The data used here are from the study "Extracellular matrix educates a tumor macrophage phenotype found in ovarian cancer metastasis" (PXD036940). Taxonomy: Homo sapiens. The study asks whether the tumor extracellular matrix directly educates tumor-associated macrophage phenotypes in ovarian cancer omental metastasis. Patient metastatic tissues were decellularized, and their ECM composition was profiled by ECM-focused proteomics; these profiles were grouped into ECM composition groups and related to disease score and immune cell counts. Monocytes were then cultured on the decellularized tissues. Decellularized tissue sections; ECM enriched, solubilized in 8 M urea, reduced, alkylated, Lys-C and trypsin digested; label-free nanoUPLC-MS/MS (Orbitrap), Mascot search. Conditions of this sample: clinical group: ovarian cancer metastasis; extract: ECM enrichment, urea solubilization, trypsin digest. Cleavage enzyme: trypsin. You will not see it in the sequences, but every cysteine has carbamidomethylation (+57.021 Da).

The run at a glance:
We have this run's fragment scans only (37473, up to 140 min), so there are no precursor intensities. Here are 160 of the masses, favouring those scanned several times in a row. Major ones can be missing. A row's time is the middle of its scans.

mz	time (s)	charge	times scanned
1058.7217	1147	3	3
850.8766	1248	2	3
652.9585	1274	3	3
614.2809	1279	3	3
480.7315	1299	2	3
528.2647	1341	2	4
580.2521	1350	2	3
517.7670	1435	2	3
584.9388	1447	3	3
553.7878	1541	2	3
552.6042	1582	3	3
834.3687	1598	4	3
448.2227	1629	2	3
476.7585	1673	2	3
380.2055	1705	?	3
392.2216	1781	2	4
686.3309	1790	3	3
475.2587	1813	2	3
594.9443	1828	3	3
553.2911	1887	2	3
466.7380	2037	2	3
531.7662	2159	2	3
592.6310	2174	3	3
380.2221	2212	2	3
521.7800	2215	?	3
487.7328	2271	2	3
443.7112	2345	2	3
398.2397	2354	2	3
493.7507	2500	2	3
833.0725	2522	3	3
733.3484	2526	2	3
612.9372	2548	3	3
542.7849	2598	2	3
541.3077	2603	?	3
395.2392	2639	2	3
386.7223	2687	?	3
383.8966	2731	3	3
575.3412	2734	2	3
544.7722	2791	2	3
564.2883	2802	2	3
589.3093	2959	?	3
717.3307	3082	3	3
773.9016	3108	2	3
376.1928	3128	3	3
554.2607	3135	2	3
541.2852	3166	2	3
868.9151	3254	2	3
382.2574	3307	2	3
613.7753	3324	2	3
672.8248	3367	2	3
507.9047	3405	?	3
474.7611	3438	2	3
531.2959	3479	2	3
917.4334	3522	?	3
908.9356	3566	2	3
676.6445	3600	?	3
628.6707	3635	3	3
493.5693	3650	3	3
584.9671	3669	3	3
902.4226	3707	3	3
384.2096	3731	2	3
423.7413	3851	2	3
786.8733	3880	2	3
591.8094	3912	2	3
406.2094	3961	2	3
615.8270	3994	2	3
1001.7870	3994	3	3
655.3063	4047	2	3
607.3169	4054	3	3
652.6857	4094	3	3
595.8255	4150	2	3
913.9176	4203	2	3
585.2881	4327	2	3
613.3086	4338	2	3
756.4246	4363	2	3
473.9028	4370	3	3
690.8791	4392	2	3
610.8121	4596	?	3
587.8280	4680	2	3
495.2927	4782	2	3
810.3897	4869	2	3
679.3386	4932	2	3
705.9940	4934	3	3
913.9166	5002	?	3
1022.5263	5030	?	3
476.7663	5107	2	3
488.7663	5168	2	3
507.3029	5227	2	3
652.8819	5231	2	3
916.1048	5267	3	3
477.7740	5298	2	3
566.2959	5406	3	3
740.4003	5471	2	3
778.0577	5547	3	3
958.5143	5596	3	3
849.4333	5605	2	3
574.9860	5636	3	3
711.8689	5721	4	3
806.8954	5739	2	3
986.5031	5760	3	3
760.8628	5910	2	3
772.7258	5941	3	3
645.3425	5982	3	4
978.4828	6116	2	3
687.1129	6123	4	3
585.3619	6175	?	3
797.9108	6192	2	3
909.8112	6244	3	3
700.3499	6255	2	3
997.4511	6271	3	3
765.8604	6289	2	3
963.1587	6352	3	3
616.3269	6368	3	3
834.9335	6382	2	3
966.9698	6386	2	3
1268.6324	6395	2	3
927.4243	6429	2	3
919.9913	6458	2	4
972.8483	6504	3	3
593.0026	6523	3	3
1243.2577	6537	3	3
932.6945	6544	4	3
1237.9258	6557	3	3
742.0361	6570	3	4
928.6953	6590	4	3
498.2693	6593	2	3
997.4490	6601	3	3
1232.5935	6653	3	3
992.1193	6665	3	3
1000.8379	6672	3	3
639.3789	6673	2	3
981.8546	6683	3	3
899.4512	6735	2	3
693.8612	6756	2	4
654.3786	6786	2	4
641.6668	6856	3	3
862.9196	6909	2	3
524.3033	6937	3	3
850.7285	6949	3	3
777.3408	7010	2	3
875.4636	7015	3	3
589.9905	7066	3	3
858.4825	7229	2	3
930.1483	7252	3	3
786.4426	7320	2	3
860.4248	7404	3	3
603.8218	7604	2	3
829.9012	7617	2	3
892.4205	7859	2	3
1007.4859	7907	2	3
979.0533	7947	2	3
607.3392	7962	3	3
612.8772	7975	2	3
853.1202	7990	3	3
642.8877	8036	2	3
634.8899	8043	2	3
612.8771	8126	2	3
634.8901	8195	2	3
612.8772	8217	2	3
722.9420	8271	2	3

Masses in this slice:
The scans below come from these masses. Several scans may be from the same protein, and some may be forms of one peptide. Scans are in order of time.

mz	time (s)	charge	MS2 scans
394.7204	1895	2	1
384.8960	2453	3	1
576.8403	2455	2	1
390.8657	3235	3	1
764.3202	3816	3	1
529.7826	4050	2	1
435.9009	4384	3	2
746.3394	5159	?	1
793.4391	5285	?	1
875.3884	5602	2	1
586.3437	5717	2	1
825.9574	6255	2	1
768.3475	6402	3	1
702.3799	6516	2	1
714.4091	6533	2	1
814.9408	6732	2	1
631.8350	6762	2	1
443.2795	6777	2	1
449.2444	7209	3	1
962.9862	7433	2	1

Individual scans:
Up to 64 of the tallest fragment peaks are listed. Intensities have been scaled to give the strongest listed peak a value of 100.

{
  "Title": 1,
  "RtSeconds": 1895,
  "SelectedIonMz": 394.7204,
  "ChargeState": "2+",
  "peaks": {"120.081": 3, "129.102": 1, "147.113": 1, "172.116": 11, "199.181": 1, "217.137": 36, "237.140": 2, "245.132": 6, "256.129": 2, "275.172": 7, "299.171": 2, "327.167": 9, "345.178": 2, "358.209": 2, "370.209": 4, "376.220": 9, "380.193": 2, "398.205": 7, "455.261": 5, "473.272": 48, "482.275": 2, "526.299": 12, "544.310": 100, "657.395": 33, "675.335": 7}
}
Peptide call: MIAPTGAK
Reliability: very strong
Source protein: Enolase 1 (ENO1, P00924, Saccharomyces cerevisiae), a common contaminant
Fragment ions: 129.102 -> y1-18, 147.113 -> y1, 217.137 -> a2, 237.140 -> y5^2, 245.132 -> b2, 256.129 -> internal-PTG, 275.172 -> y3, 327.167 -> internal-APTG, 358.209 -> y4-18, 376.220 -> y4, 455.261 -> y5-18, 473.272 -> y5, 526.299 -> y6-18, 544.310 -> y6, 657.395 -> y7

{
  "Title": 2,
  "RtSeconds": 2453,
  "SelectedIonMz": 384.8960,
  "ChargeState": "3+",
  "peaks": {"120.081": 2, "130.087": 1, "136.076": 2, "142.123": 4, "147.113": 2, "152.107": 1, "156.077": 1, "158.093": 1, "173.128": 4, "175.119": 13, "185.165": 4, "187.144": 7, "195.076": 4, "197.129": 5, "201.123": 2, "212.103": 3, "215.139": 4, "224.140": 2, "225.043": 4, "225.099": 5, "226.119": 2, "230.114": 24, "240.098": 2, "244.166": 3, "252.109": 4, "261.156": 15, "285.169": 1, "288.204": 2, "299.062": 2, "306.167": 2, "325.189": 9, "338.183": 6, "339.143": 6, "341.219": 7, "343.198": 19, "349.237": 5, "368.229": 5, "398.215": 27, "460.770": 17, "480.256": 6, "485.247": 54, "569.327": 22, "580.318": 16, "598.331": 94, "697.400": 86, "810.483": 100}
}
Peptide call: ITQLVLSHNK
Reliability: very strong
Source protein: Ras suppressor protein 1 (RSU1, Q15404)
Fragment ions: 130.087 -> y1-17, 147.113 -> y1, 173.128 -> internal-LS-28, 187.144 -> a2, 197.129 -> b2-18, 201.123 -> internal-LS, 212.103 -> internal-TQ-18, 215.139 -> b2, 225.099 -> internal-SH, 230.114 -> internal-TQ, 252.109 -> internal-HN, 261.156 -> y2, 325.189 -> b3-18, 338.183 -> internal-LSH, 339.143 -> internal-SHN, 341.219 -> internal-QLV, 343.198 -> b3, 398.215 -> y3, 460.770 -> y8-18^2, 485.247 -> y4, 580.318 -> y5-18, 598.331 -> y5, 697.400 -> y6, 810.483 -> y7

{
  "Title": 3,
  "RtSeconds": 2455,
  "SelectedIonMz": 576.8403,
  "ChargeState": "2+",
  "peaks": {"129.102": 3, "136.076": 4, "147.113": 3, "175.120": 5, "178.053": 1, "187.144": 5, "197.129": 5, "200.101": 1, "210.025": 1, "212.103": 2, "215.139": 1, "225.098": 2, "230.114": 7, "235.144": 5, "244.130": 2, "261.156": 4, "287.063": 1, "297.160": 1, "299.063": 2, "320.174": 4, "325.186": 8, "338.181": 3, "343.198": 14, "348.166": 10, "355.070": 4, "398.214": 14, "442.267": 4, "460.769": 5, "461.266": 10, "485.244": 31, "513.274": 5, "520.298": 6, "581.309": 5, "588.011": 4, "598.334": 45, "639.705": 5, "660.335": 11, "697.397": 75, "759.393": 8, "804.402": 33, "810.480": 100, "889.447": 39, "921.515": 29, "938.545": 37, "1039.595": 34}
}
Same neutral mass as scan 2, in a different charge state and at about the same time. The peaks in common include that scan's b3, y1, y2, y3, y4, y5, y6 and y7.
Peptide call: ITQLVLSHNK
Reliability: very strong
Source protein: Ras suppressor protein 1 (RSU1, Q15404)
Fragment ions: 129.102 -> y1-18, 147.113 -> y1, 187.144 -> a2, 197.129 -> b2-18, 212.103 -> internal-TQ-18, 215.139 -> b2, 225.098 -> internal-SH, 230.114 -> internal-TQ, 244.130 -> y2-17, 261.156 -> y2, 320.174 -> internal-LSH-18, 325.186 -> b3-18, 338.181 -> internal-LSH, 343.198 -> b3, 398.214 -> y3, 442.267 -> internal-TQLV, 460.769 -> y8-18^2, 461.266 -> y8-17^2, 485.244 -> y4, 520.298 -> y9^2, 581.309 -> y5-17, 598.334 -> y5, 697.397 -> y6, 810.480 -> y7, 921.515 -> y8-17, 938.545 -> y8, 1039.595 -> y9

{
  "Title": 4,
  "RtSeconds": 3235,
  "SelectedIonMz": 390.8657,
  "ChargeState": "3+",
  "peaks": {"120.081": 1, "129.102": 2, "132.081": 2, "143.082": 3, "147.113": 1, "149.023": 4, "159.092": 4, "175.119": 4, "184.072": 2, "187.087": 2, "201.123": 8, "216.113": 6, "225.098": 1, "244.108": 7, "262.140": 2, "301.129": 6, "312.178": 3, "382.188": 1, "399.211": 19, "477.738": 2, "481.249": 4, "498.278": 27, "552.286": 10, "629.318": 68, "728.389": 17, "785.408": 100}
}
Peptide call: AAGWGVMVSHR
Reliability: very strong
Source protein: Enolase 1 (ENO1, P00924, Saccharomyces cerevisiae), a common contaminant
Fragment ions: 143.082 -> b2, 159.092 -> Imm-W, 175.119 -> y1, 216.113 -> internal-GW-28, 225.098 -> internal-SH, 244.108 -> internal-GW, 301.129 -> internal-GWG, 312.178 -> y2, 382.188 -> y3-17, 399.211 -> y3, 477.738 -> y8-17^2, 481.249 -> y4-17, 498.278 -> y4, 629.318 -> y5, 728.389 -> y6, 785.408 -> y7

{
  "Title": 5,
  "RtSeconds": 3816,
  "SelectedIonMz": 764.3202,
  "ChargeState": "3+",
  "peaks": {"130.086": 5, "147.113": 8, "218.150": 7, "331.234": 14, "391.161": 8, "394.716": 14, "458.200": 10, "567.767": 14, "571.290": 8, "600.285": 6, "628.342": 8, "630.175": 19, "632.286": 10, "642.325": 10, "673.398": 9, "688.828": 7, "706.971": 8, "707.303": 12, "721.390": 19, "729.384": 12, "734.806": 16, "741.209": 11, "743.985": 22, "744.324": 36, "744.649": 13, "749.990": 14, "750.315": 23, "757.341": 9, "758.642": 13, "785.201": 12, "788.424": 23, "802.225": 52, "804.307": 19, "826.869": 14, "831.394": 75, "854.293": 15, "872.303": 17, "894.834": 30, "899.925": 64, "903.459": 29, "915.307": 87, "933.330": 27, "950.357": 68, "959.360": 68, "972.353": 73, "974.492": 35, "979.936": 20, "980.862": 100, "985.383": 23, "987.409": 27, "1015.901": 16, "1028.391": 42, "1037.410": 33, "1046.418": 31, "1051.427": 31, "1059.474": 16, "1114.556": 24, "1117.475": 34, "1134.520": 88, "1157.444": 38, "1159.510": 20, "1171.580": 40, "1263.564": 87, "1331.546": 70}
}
Peptide call: [Carbamyl]-ECCHGDLLECADDRADLAK
Reliability: moderate
Source protein: Albumin (ALB, P02768), if the peptide is right
Fragment ions: 130.086 -> y1-17, 147.113 -> y1, 218.150 -> y2, 331.234 -> y3, 394.716 -> y7^2, 458.200 -> internal-ADDR, 567.767 -> y10^2, 600.285 -> y16^3, 630.175 -> b4, 632.286 -> y11^2, 673.398 -> y6, 688.828 -> y12^2, 706.971 -> y18^3, 707.303 -> y18^3 isotope, 758.642 -> precursor-17^3, 788.424 -> y7, 802.225 -> b6, 831.394 -> y15^2, 899.925 -> y16^2, 903.459 -> y8, 915.307 -> b7, 972.353 -> b16-17^2, 974.492 -> y9, 979.936 -> y17^2, 980.862 -> b16^2, 1028.391 -> b8, 1037.410 -> b17^2, 1134.520 -> y10, 1157.444 -> b9, 1263.564 -> y11

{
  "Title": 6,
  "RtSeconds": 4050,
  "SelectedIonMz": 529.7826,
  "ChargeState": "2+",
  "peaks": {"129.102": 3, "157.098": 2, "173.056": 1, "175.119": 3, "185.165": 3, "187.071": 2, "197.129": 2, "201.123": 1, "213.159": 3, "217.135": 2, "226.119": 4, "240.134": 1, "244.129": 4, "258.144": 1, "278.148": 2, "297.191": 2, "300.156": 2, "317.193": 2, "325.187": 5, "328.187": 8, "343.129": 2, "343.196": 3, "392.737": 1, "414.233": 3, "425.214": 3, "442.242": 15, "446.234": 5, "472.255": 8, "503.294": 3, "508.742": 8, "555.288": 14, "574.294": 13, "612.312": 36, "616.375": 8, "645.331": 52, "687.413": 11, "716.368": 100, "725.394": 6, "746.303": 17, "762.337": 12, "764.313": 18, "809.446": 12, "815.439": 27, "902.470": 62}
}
Peptide call: [Carbamyl]-LSVAAQEAAR
Reliability: strong
Source protein: Plectin (PLEC, Q15149)
Fragment ions: 129.102 -> a1, 157.098 -> b1, 175.119 -> y1, 226.119 -> b2-18, 240.134 -> internal-SVA-18, 244.129 -> b2, 258.144 -> internal-SVA, 317.193 -> y3, 325.187 -> b3-18, 343.196 -> b3, 414.233 -> b4, 446.234 -> y4, 574.294 -> y5, 645.331 -> y6, 716.368 -> y7, 815.439 -> y8, 902.470 -> y9

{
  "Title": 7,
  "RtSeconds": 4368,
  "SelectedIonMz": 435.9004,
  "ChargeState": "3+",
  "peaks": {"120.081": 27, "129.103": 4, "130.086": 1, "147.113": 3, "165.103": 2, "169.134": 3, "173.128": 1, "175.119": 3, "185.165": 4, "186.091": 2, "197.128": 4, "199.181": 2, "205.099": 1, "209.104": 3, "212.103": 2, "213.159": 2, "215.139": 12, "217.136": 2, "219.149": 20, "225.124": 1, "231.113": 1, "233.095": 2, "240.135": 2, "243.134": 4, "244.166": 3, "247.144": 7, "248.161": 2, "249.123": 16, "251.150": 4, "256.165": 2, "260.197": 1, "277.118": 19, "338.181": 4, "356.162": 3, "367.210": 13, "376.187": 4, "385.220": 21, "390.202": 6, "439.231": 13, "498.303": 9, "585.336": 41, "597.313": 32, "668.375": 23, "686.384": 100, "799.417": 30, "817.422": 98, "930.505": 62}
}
Peptide call: VFELMTSLHTK
Reliability: very strong
Source protein: Proteasome activator complex subunit 1 (PSME1, Q06323)
Fragment ions: 120.081 -> Imm-F, 129.103 -> y1-18, 130.086 -> y1-17, 147.113 -> y1, 205.099 -> internal-MT-28, 215.139 -> internal-EL-28, 219.149 -> a2, 225.124 -> internal-EL-18, 233.095 -> internal-MT, 243.134 -> internal-EL, 247.144 -> b2, 248.161 -> y2, 249.123 -> internal-FE-28, 251.150 -> internal-LH, 277.118 -> internal-FE, 338.181 -> internal-SLH, 367.210 -> y3-18, 376.187 -> b3, 385.220 -> y3, 390.202 -> internal-FEL, 439.231 -> internal-TSLH, 498.303 -> y4, 585.336 -> y5, 668.375 -> y6-18, 686.384 -> y6, 799.417 -> y7-18, 817.422 -> y7, 930.505 -> y8

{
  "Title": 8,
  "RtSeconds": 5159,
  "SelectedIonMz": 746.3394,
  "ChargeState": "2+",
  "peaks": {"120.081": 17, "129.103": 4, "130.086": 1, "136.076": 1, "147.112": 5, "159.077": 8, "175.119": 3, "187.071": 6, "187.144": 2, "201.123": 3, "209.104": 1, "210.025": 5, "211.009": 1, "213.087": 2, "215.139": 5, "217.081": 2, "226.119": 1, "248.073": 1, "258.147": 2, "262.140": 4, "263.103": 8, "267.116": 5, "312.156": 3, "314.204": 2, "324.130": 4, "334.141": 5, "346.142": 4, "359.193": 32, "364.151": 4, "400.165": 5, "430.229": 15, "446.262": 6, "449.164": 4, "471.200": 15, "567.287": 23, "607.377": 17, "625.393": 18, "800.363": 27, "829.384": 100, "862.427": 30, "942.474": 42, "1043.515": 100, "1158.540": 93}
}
Peptide call: DAFDTLFDHAPDK
Reliability: very strong
Source protein: Alpha-parvin (PARVA, Q9NVD7) (or a close relative)
Fragment ions: 120.081 -> Imm-F, 129.103 -> y1-18, 130.086 -> y1-17, 147.112 -> y1, 159.077 -> a2, 187.071 -> b2, 187.144 -> internal-TL-28, 209.104 -> internal-HA, 213.087 -> internal-PD, 215.139 -> internal-TL, 217.081 -> internal-DT, 262.140 -> y2, 263.103 -> internal-FD, 324.130 -> internal-DHA, 334.141 -> b3, 346.142 -> internal-FDT-18, 359.193 -> y3, 364.151 -> internal-FDT, 430.229 -> y4, 449.164 -> b4, 471.200 -> internal-FDHA, 567.287 -> y5, 829.384 -> y7, 942.474 -> y8, 1043.515 -> y9, 1158.540 -> y10

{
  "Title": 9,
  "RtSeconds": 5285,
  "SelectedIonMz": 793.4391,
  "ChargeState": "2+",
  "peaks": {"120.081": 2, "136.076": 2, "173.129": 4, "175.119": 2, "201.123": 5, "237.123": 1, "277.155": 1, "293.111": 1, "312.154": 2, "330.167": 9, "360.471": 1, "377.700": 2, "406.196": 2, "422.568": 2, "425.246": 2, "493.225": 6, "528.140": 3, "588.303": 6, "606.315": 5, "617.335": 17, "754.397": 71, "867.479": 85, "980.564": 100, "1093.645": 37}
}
Peptide call: SLEYLLLHSNQLR
Reliability: very strong
Source protein: Podocan (PODN, Q7Z5L7)
Fragment ions: 136.076 -> Imm-Y, 173.129 -> a2, 175.119 -> y1, 201.123 -> b2, 277.155 -> internal-YL, 293.111 -> internal-EY, 312.154 -> b3-18, 330.167 -> b3, 377.700 -> y6^2, 406.196 -> internal-LEY, 493.225 -> b4, 588.303 -> b5-18, 606.315 -> b5, 617.335 -> y5, 754.397 -> y6, 867.479 -> y7, 980.564 -> y8, 1093.645 -> y9

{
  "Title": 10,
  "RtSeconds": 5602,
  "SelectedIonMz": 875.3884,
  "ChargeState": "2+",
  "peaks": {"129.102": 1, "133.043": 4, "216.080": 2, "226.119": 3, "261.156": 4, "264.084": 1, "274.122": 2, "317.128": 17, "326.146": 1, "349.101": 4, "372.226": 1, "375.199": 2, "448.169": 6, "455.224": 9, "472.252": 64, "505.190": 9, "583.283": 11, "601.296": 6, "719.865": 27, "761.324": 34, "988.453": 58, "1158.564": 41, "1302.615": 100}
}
Peptide call: [Carbamyl]-LCMGSGLNLCEPNNK
Reliability: strong
Source protein: Serotransferrin (TF, P02787)
Fragment ions: 129.102 -> a1, 133.043 -> Imm-C(cam), 261.156 -> y2, 274.122 -> internal-LC, 317.128 -> b2, 326.146 -> internal-PNN, 349.101 -> internal-CMG, 375.199 -> y3, 448.169 -> b3, 455.224 -> y4-17, 472.252 -> y4, 505.190 -> b4, 583.283 -> y5-18, 601.296 -> y5, 761.324 -> y6, 988.453 -> y8, 1158.564 -> y10, 1302.615 -> y12

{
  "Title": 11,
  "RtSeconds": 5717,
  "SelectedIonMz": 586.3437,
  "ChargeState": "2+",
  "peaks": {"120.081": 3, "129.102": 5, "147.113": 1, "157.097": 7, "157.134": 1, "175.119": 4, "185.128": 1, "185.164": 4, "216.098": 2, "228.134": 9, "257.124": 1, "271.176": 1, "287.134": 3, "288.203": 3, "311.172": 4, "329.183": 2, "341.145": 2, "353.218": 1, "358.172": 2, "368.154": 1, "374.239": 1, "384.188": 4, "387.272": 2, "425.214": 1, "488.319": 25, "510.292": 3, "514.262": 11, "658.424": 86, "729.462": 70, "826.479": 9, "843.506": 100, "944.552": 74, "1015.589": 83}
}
Peptide call: [Carbamyl]-LATNAAVTVLR
Reliability: strong
Source protein: T-complex protein 1 subunit theta (CCT8, P50990)
Fragment ions: 129.102 -> a1, 157.097 -> b1, 175.119 -> y1, 216.098 -> internal-TN, 228.134 -> b2, 257.124 -> internal-NAA, 271.176 -> y2-17, 287.134 -> internal-ATN, 288.203 -> y2, 311.172 -> b3-18, 329.183 -> b3, 358.172 -> internal-ATNA, 387.272 -> y3, 425.214 -> b4-18, 488.319 -> y4, 514.262 -> b5, 658.424 -> y6, 729.462 -> y7, 826.479 -> y8-17, 843.506 -> y8, 944.552 -> y9, 1015.589 -> y10

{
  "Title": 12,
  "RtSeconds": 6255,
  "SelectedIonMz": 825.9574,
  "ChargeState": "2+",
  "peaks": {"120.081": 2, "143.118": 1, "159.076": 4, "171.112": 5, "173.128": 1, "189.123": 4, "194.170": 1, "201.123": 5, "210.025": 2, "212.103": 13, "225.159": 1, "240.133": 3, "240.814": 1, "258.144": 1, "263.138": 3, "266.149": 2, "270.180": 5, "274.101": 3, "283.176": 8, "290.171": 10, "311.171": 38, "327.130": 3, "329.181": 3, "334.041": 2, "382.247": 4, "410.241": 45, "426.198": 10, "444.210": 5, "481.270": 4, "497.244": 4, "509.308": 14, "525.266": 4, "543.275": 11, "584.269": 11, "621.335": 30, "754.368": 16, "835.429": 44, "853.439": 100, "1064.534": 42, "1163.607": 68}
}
Peptide call: VAVSADPNVPNVVVTGL
Reliability: very strong
Source protein: Rho GDP-dissociation inhibitor 1 (ARHGDIA, P52565)
Fragment ions: 143.118 -> a2, 159.076 -> internal-SA, 171.112 -> b2, 173.128 -> internal-VT-28, 189.123 -> y2, 201.123 -> internal-VT, 212.103 -> internal-PN, 240.133 -> internal-AVS-18, 258.144 -> internal-AVS, 270.180 -> b3, 274.101 -> internal-SAD, 290.171 -> y3, 311.171 -> internal-PNV, 327.130 -> internal-DPN, 329.181 -> internal-AVSA, 410.241 -> b5-18, 426.198 -> internal-DPNV, 509.308 -> internal-PNVVV, 525.266 -> b6-18, 543.275 -> b6, 621.335 -> internal-PNVPNV, 754.368 -> b8, 835.429 -> b9-18, 853.439 -> b9, 1064.534 -> b11, 1163.607 -> b12

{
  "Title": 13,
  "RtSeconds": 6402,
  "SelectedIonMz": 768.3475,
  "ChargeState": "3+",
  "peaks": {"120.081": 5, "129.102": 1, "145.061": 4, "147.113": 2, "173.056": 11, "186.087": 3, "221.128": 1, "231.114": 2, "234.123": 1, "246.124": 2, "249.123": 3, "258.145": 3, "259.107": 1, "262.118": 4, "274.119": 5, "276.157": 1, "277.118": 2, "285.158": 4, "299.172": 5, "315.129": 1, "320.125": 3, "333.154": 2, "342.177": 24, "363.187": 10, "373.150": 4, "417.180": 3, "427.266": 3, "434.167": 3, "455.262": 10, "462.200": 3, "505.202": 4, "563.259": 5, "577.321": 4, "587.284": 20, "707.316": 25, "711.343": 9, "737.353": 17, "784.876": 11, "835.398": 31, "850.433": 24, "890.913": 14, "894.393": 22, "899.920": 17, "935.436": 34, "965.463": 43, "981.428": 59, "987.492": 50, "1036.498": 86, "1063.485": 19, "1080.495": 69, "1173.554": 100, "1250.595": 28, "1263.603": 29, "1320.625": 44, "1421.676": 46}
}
Peptide call: [Carbamyl]-EFNAETFTFHADICTLSEK
Reliability: strong
Source protein: Albumin (ALB, P02768)
Fragment ions: 120.081 -> Imm-F, 129.102 -> y1-18, 145.061 -> a1, 147.113 -> y1, 173.056 -> b1, 186.087 -> internal-NA, 221.128 -> internal-TF-28, 231.114 -> internal-TF-18, 234.123 -> internal-FN-28, 249.123 -> internal-TF, 258.145 -> y2-18, 262.118 -> internal-FN, 276.157 -> y2, 315.129 -> internal-NAE, 320.125 -> b2, 333.154 -> internal-FNA, 363.187 -> y3, 434.167 -> b3, 462.200 -> internal-FNAE, 505.202 -> b4, 577.321 -> y5, 587.284 -> y10^2, 711.343 -> y12^2, 737.353 -> y6, 784.876 -> y13^2, 835.398 -> y14^2, 850.433 -> y7, 890.913 -> y15-18^2, 899.920 -> y15^2, 935.436 -> y16^2, 965.463 -> y8, 1036.498 -> y9, 1173.554 -> y10, 1320.625 -> y11, 1421.676 -> y12

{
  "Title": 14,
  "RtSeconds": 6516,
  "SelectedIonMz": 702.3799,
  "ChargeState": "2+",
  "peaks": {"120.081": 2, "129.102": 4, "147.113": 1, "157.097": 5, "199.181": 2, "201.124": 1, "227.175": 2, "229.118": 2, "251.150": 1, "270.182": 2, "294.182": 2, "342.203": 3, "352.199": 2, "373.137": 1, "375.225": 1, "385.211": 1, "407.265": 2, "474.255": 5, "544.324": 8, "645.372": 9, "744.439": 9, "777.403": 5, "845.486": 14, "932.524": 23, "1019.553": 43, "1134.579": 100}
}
Peptide call: [Carbamyl]-LLDSSTVTHLFK
Reliability: strong
Source protein: Proteasome subunit alpha type-6 (PSMA6, P60900)
Fragment ions: 120.081 -> Imm-F, 129.102 -> a1, 147.113 -> y1, 157.097 -> b1, 201.124 -> internal-TV, 229.118 -> internal-LD, 251.150 -> internal-HL, 270.182 -> b2, 294.182 -> y2, 352.199 -> internal-THL, 385.211 -> b3, 407.265 -> y3, 544.324 -> y4, 645.372 -> y5, 744.439 -> y6, 845.486 -> y7, 932.524 -> y8, 1019.553 -> y9, 1134.579 -> y10

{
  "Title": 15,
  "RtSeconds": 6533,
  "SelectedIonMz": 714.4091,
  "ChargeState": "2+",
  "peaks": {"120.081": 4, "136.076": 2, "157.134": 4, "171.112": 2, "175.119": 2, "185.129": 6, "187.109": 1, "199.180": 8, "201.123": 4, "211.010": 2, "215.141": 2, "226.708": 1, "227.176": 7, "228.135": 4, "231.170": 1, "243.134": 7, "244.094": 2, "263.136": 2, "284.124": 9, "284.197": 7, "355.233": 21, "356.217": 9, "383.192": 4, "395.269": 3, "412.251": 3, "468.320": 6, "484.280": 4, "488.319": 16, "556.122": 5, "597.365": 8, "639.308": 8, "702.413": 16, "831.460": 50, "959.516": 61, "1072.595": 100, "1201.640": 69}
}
Peptide call: LLELQEVDSLLR
Reliability: very strong
Source protein: Integrin beta-4 (ITGB4, P16144)
Fragment ions: 175.119 -> y1, 199.180 -> a2, 201.123 -> internal-SL, 215.141 -> internal-LE-28, 227.176 -> b2, 243.134 -> internal-LE, 356.217 -> b3, 484.280 -> internal-LELQ, 488.319 -> y4, 597.365 -> b5, 702.413 -> y6, 831.460 -> y7, 959.516 -> y8, 1072.595 -> y9, 1201.640 -> y10

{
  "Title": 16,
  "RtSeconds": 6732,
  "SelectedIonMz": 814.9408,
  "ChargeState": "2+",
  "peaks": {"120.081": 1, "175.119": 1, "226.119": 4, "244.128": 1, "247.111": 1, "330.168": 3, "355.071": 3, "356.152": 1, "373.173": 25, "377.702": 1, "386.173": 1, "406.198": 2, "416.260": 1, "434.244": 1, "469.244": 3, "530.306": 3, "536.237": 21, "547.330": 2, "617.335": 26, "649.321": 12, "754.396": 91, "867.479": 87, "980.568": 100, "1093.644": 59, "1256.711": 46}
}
Compared with scan 9, this peptide measures about 43.00 Da heavier. Recurring here: scan 9's y1, y5, y6, y6^2, y7, y8 and y9. Shifted by that mass: scan 9's b2 to 244.128, b3 to 373.173, b4 to 536.237, b5 to 649.321.
Peptide call: [Carbamyl]-SLEYLLLHSNQLR
Reliability: strong
Source protein: Podocan (PODN, Q7Z5L7)
Fragment ions: 175.119 -> y1, 226.119 -> b2-18, 244.128 -> b2, 373.173 -> b3, 377.702 -> y6^2, 406.198 -> internal-LEY, 416.260 -> y3, 434.244 -> y7^2, 530.306 -> y4, 536.237 -> b4, 547.330 -> y9^2, 617.335 -> y5, 649.321 -> b5, 754.396 -> y6, 867.479 -> y7, 980.568 -> y8, 1093.644 -> y9, 1256.711 -> y10

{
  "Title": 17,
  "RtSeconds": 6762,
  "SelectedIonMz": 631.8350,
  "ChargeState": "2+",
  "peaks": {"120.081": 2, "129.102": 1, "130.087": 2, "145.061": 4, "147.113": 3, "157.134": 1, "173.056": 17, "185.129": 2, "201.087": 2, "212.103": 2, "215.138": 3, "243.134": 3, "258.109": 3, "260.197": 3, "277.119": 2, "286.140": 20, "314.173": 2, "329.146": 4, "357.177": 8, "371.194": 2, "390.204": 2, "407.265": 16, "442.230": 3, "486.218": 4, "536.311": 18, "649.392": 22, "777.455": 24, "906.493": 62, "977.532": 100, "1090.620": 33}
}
Peptide call: [Carbamyl]-ELAEQLEFIK
Reliability: strong
Source protein: Laminin subunit beta-1 (LAMB1, P07942)
Fragment ions: 120.081 -> Imm-F, 129.102 -> y1-18, 130.087 -> y1-17, 145.061 -> a1, 147.113 -> y1, 157.134 -> internal-LA-28, 173.056 -> b1, 185.129 -> internal-LA, 201.087 -> internal-AE, 215.138 -> internal-LE-28, 243.134 -> internal-LE, 258.109 -> internal-EQ, 260.197 -> y2, 277.119 -> internal-EF, 286.140 -> b2, 314.173 -> internal-LAE, 329.146 -> internal-AEQ, 357.177 -> b3, 371.194 -> internal-EQL, 390.204 -> internal-LEF, 407.265 -> y3, 442.230 -> internal-LAEQ, 486.218 -> b4, 536.311 -> y4, 649.392 -> y5, 777.455 -> y6, 906.493 -> y7, 977.532 -> y8, 1090.620 -> y9

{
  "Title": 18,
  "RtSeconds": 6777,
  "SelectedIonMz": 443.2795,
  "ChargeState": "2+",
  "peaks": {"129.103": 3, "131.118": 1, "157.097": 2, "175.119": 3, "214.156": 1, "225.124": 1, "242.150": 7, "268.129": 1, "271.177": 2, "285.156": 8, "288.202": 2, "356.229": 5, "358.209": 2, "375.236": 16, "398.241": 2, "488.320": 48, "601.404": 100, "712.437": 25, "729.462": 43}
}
Peptide call: [Carbamyl]-LQILSLR
Reliability: strong
Source protein: Ras suppressor protein 1 (RSU1, Q15404)
Fragment ions: 129.103 -> a1, 157.097 -> b1, 175.119 -> y1, 214.156 -> internal-QI-28, 242.150 -> internal-QI, 268.129 -> b2-17, 271.177 -> y2-17, 285.156 -> b2, 288.202 -> y2, 356.229 -> y6-18^2, 358.209 -> y3-17, 375.236 -> y3, 398.241 -> b3, 488.320 -> y4, 601.404 -> y5, 712.437 -> y6-17, 729.462 -> y6

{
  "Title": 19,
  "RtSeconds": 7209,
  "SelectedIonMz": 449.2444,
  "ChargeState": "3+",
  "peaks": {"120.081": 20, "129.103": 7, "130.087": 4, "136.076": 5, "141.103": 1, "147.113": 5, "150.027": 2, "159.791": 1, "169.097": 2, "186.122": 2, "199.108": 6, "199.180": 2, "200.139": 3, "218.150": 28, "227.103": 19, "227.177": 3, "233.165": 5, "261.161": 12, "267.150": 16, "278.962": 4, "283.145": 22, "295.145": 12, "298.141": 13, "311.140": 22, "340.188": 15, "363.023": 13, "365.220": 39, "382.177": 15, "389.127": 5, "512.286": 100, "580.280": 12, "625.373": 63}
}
Peptide call: FYAPELLFFAK
Reliability: very strong
Source protein: Albumin (ALB, P02768)
Fragment ions: 120.081 -> Imm-F, 129.103 -> y1-18, 130.087 -> y1-17, 136.076 -> Imm-Y, 141.103 -> internal-AP-28, 147.113 -> y1, 169.097 -> internal-AP, 199.108 -> internal-PE-28, 199.180 -> internal-LL-28, 200.139 -> y2-18, 218.150 -> y2, 227.103 -> internal-PE, 227.177 -> internal-LL, 233.165 -> internal-LF-28, 261.161 -> internal-LF, 267.150 -> internal-FF-28, 283.145 -> a2, 295.145 -> internal-FF, 298.141 -> internal-APE, 311.140 -> b2, 340.188 -> internal-PEL, 365.220 -> y3, 382.177 -> b3, 512.286 -> y4, 625.373 -> y5

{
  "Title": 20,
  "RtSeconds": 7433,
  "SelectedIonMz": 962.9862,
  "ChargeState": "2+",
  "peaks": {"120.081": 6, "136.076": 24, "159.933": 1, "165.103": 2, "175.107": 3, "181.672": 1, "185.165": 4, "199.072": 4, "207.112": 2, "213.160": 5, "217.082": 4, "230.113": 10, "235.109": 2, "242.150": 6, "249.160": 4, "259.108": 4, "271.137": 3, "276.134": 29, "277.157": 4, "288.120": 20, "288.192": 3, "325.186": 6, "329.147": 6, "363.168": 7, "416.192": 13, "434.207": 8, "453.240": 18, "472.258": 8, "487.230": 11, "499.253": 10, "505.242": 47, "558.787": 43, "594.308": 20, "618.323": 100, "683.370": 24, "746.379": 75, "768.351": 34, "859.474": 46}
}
Peptide call: FQSAAIGALQEASEAYLVG
Reliability: very strong
Source protein: Histone H3.3 (H3-3A, P84243)
Fragment ions: 120.081 -> Imm-F, 136.076 -> Imm-Y, 175.107 -> y2, 185.165 -> internal-LV-28, 199.072 -> internal-SE-18, 207.112 -> internal-AY-28, 213.160 -> internal-LV, 217.082 -> internal-SE, 230.113 -> internal-SAA, 235.109 -> internal-AY, 242.150 -> internal-LQ, 249.160 -> internal-YL-28, 259.108 -> b2-17, 276.134 -> b2, 277.157 -> internal-YL, 288.120 -> internal-EAS, 288.192 -> y3, 329.147 -> internal-QEA, 363.168 -> b3, 416.192 -> b4-18, 434.207 -> b4, 487.230 -> b5-18, 505.242 -> b5, 618.323 -> b6, 746.379 -> b8, 859.474 -> b9

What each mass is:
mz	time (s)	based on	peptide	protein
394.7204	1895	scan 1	MIAPTGAK	ENO1 of Saccharomyces cerevisiae, a contaminant
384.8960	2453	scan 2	ITQLVLSHNK	RSU1
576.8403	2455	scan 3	ITQLVLSHNK	RSU1
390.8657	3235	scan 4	AAGWGVMVSHR	ENO1 of Saccharomyces cerevisiae, a contaminant
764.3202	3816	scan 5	[Carbamyl]-ECCHGDLLECADDRADLAK (uncertain)	ALB, if the peptide is right
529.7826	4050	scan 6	[Carbamyl]-LSVAAQEAAR	PLEC
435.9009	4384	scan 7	VFELMTSLHTK	PSME1
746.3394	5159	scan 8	DAFDTLFDHAPDK	PARVA (or a close relative)
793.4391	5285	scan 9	SLEYLLLHSNQLR	PODN
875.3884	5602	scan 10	[Carbamyl]-LCMGSGLNLCEPNNK	TF
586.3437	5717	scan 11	[Carbamyl]-LATNAAVTVLR	CCT8
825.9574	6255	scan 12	VAVSADPNVPNVVVTGL	ARHGDIA
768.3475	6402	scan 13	[Carbamyl]-EFNAETFTFHADICTLSEK	ALB
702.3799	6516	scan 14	[Carbamyl]-LLDSSTVTHLFK	PSMA6
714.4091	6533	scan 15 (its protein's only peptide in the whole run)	LLELQEVDSLLR	ITGB4 (rests on one peptide)
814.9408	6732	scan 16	[Carbamyl]-SLEYLLLHSNQLR	PODN
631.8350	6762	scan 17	[Carbamyl]-ELAEQLEFIK	LAMB1
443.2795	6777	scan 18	[Carbamyl]-LQILSLR	RSU1
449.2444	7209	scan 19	FYAPELLFFAK	ALB
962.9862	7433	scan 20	FQSAAIGALQEASEAYLVG	H3-3A

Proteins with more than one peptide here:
- Scans 1 and 4: 2 peptides of Enolase 1 (ENO1, P00924, Saccharomyces cerevisiae), a common contaminant. These scans cover residues 171-178 and 365-375 of its 437 residues.
- Scans 2, 3 and 18: 2 peptides of Ras suppressor protein 1 (RSU1, Q15404). These scans cover residues 42-51 and 159-165 of its 277 residues.
- Scans 13 and 19: 2 peptides of Albumin (ALB, P02768). These scans cover residues 173-183 and 525-543 of its 609 residues. Scan 5 may belong here too.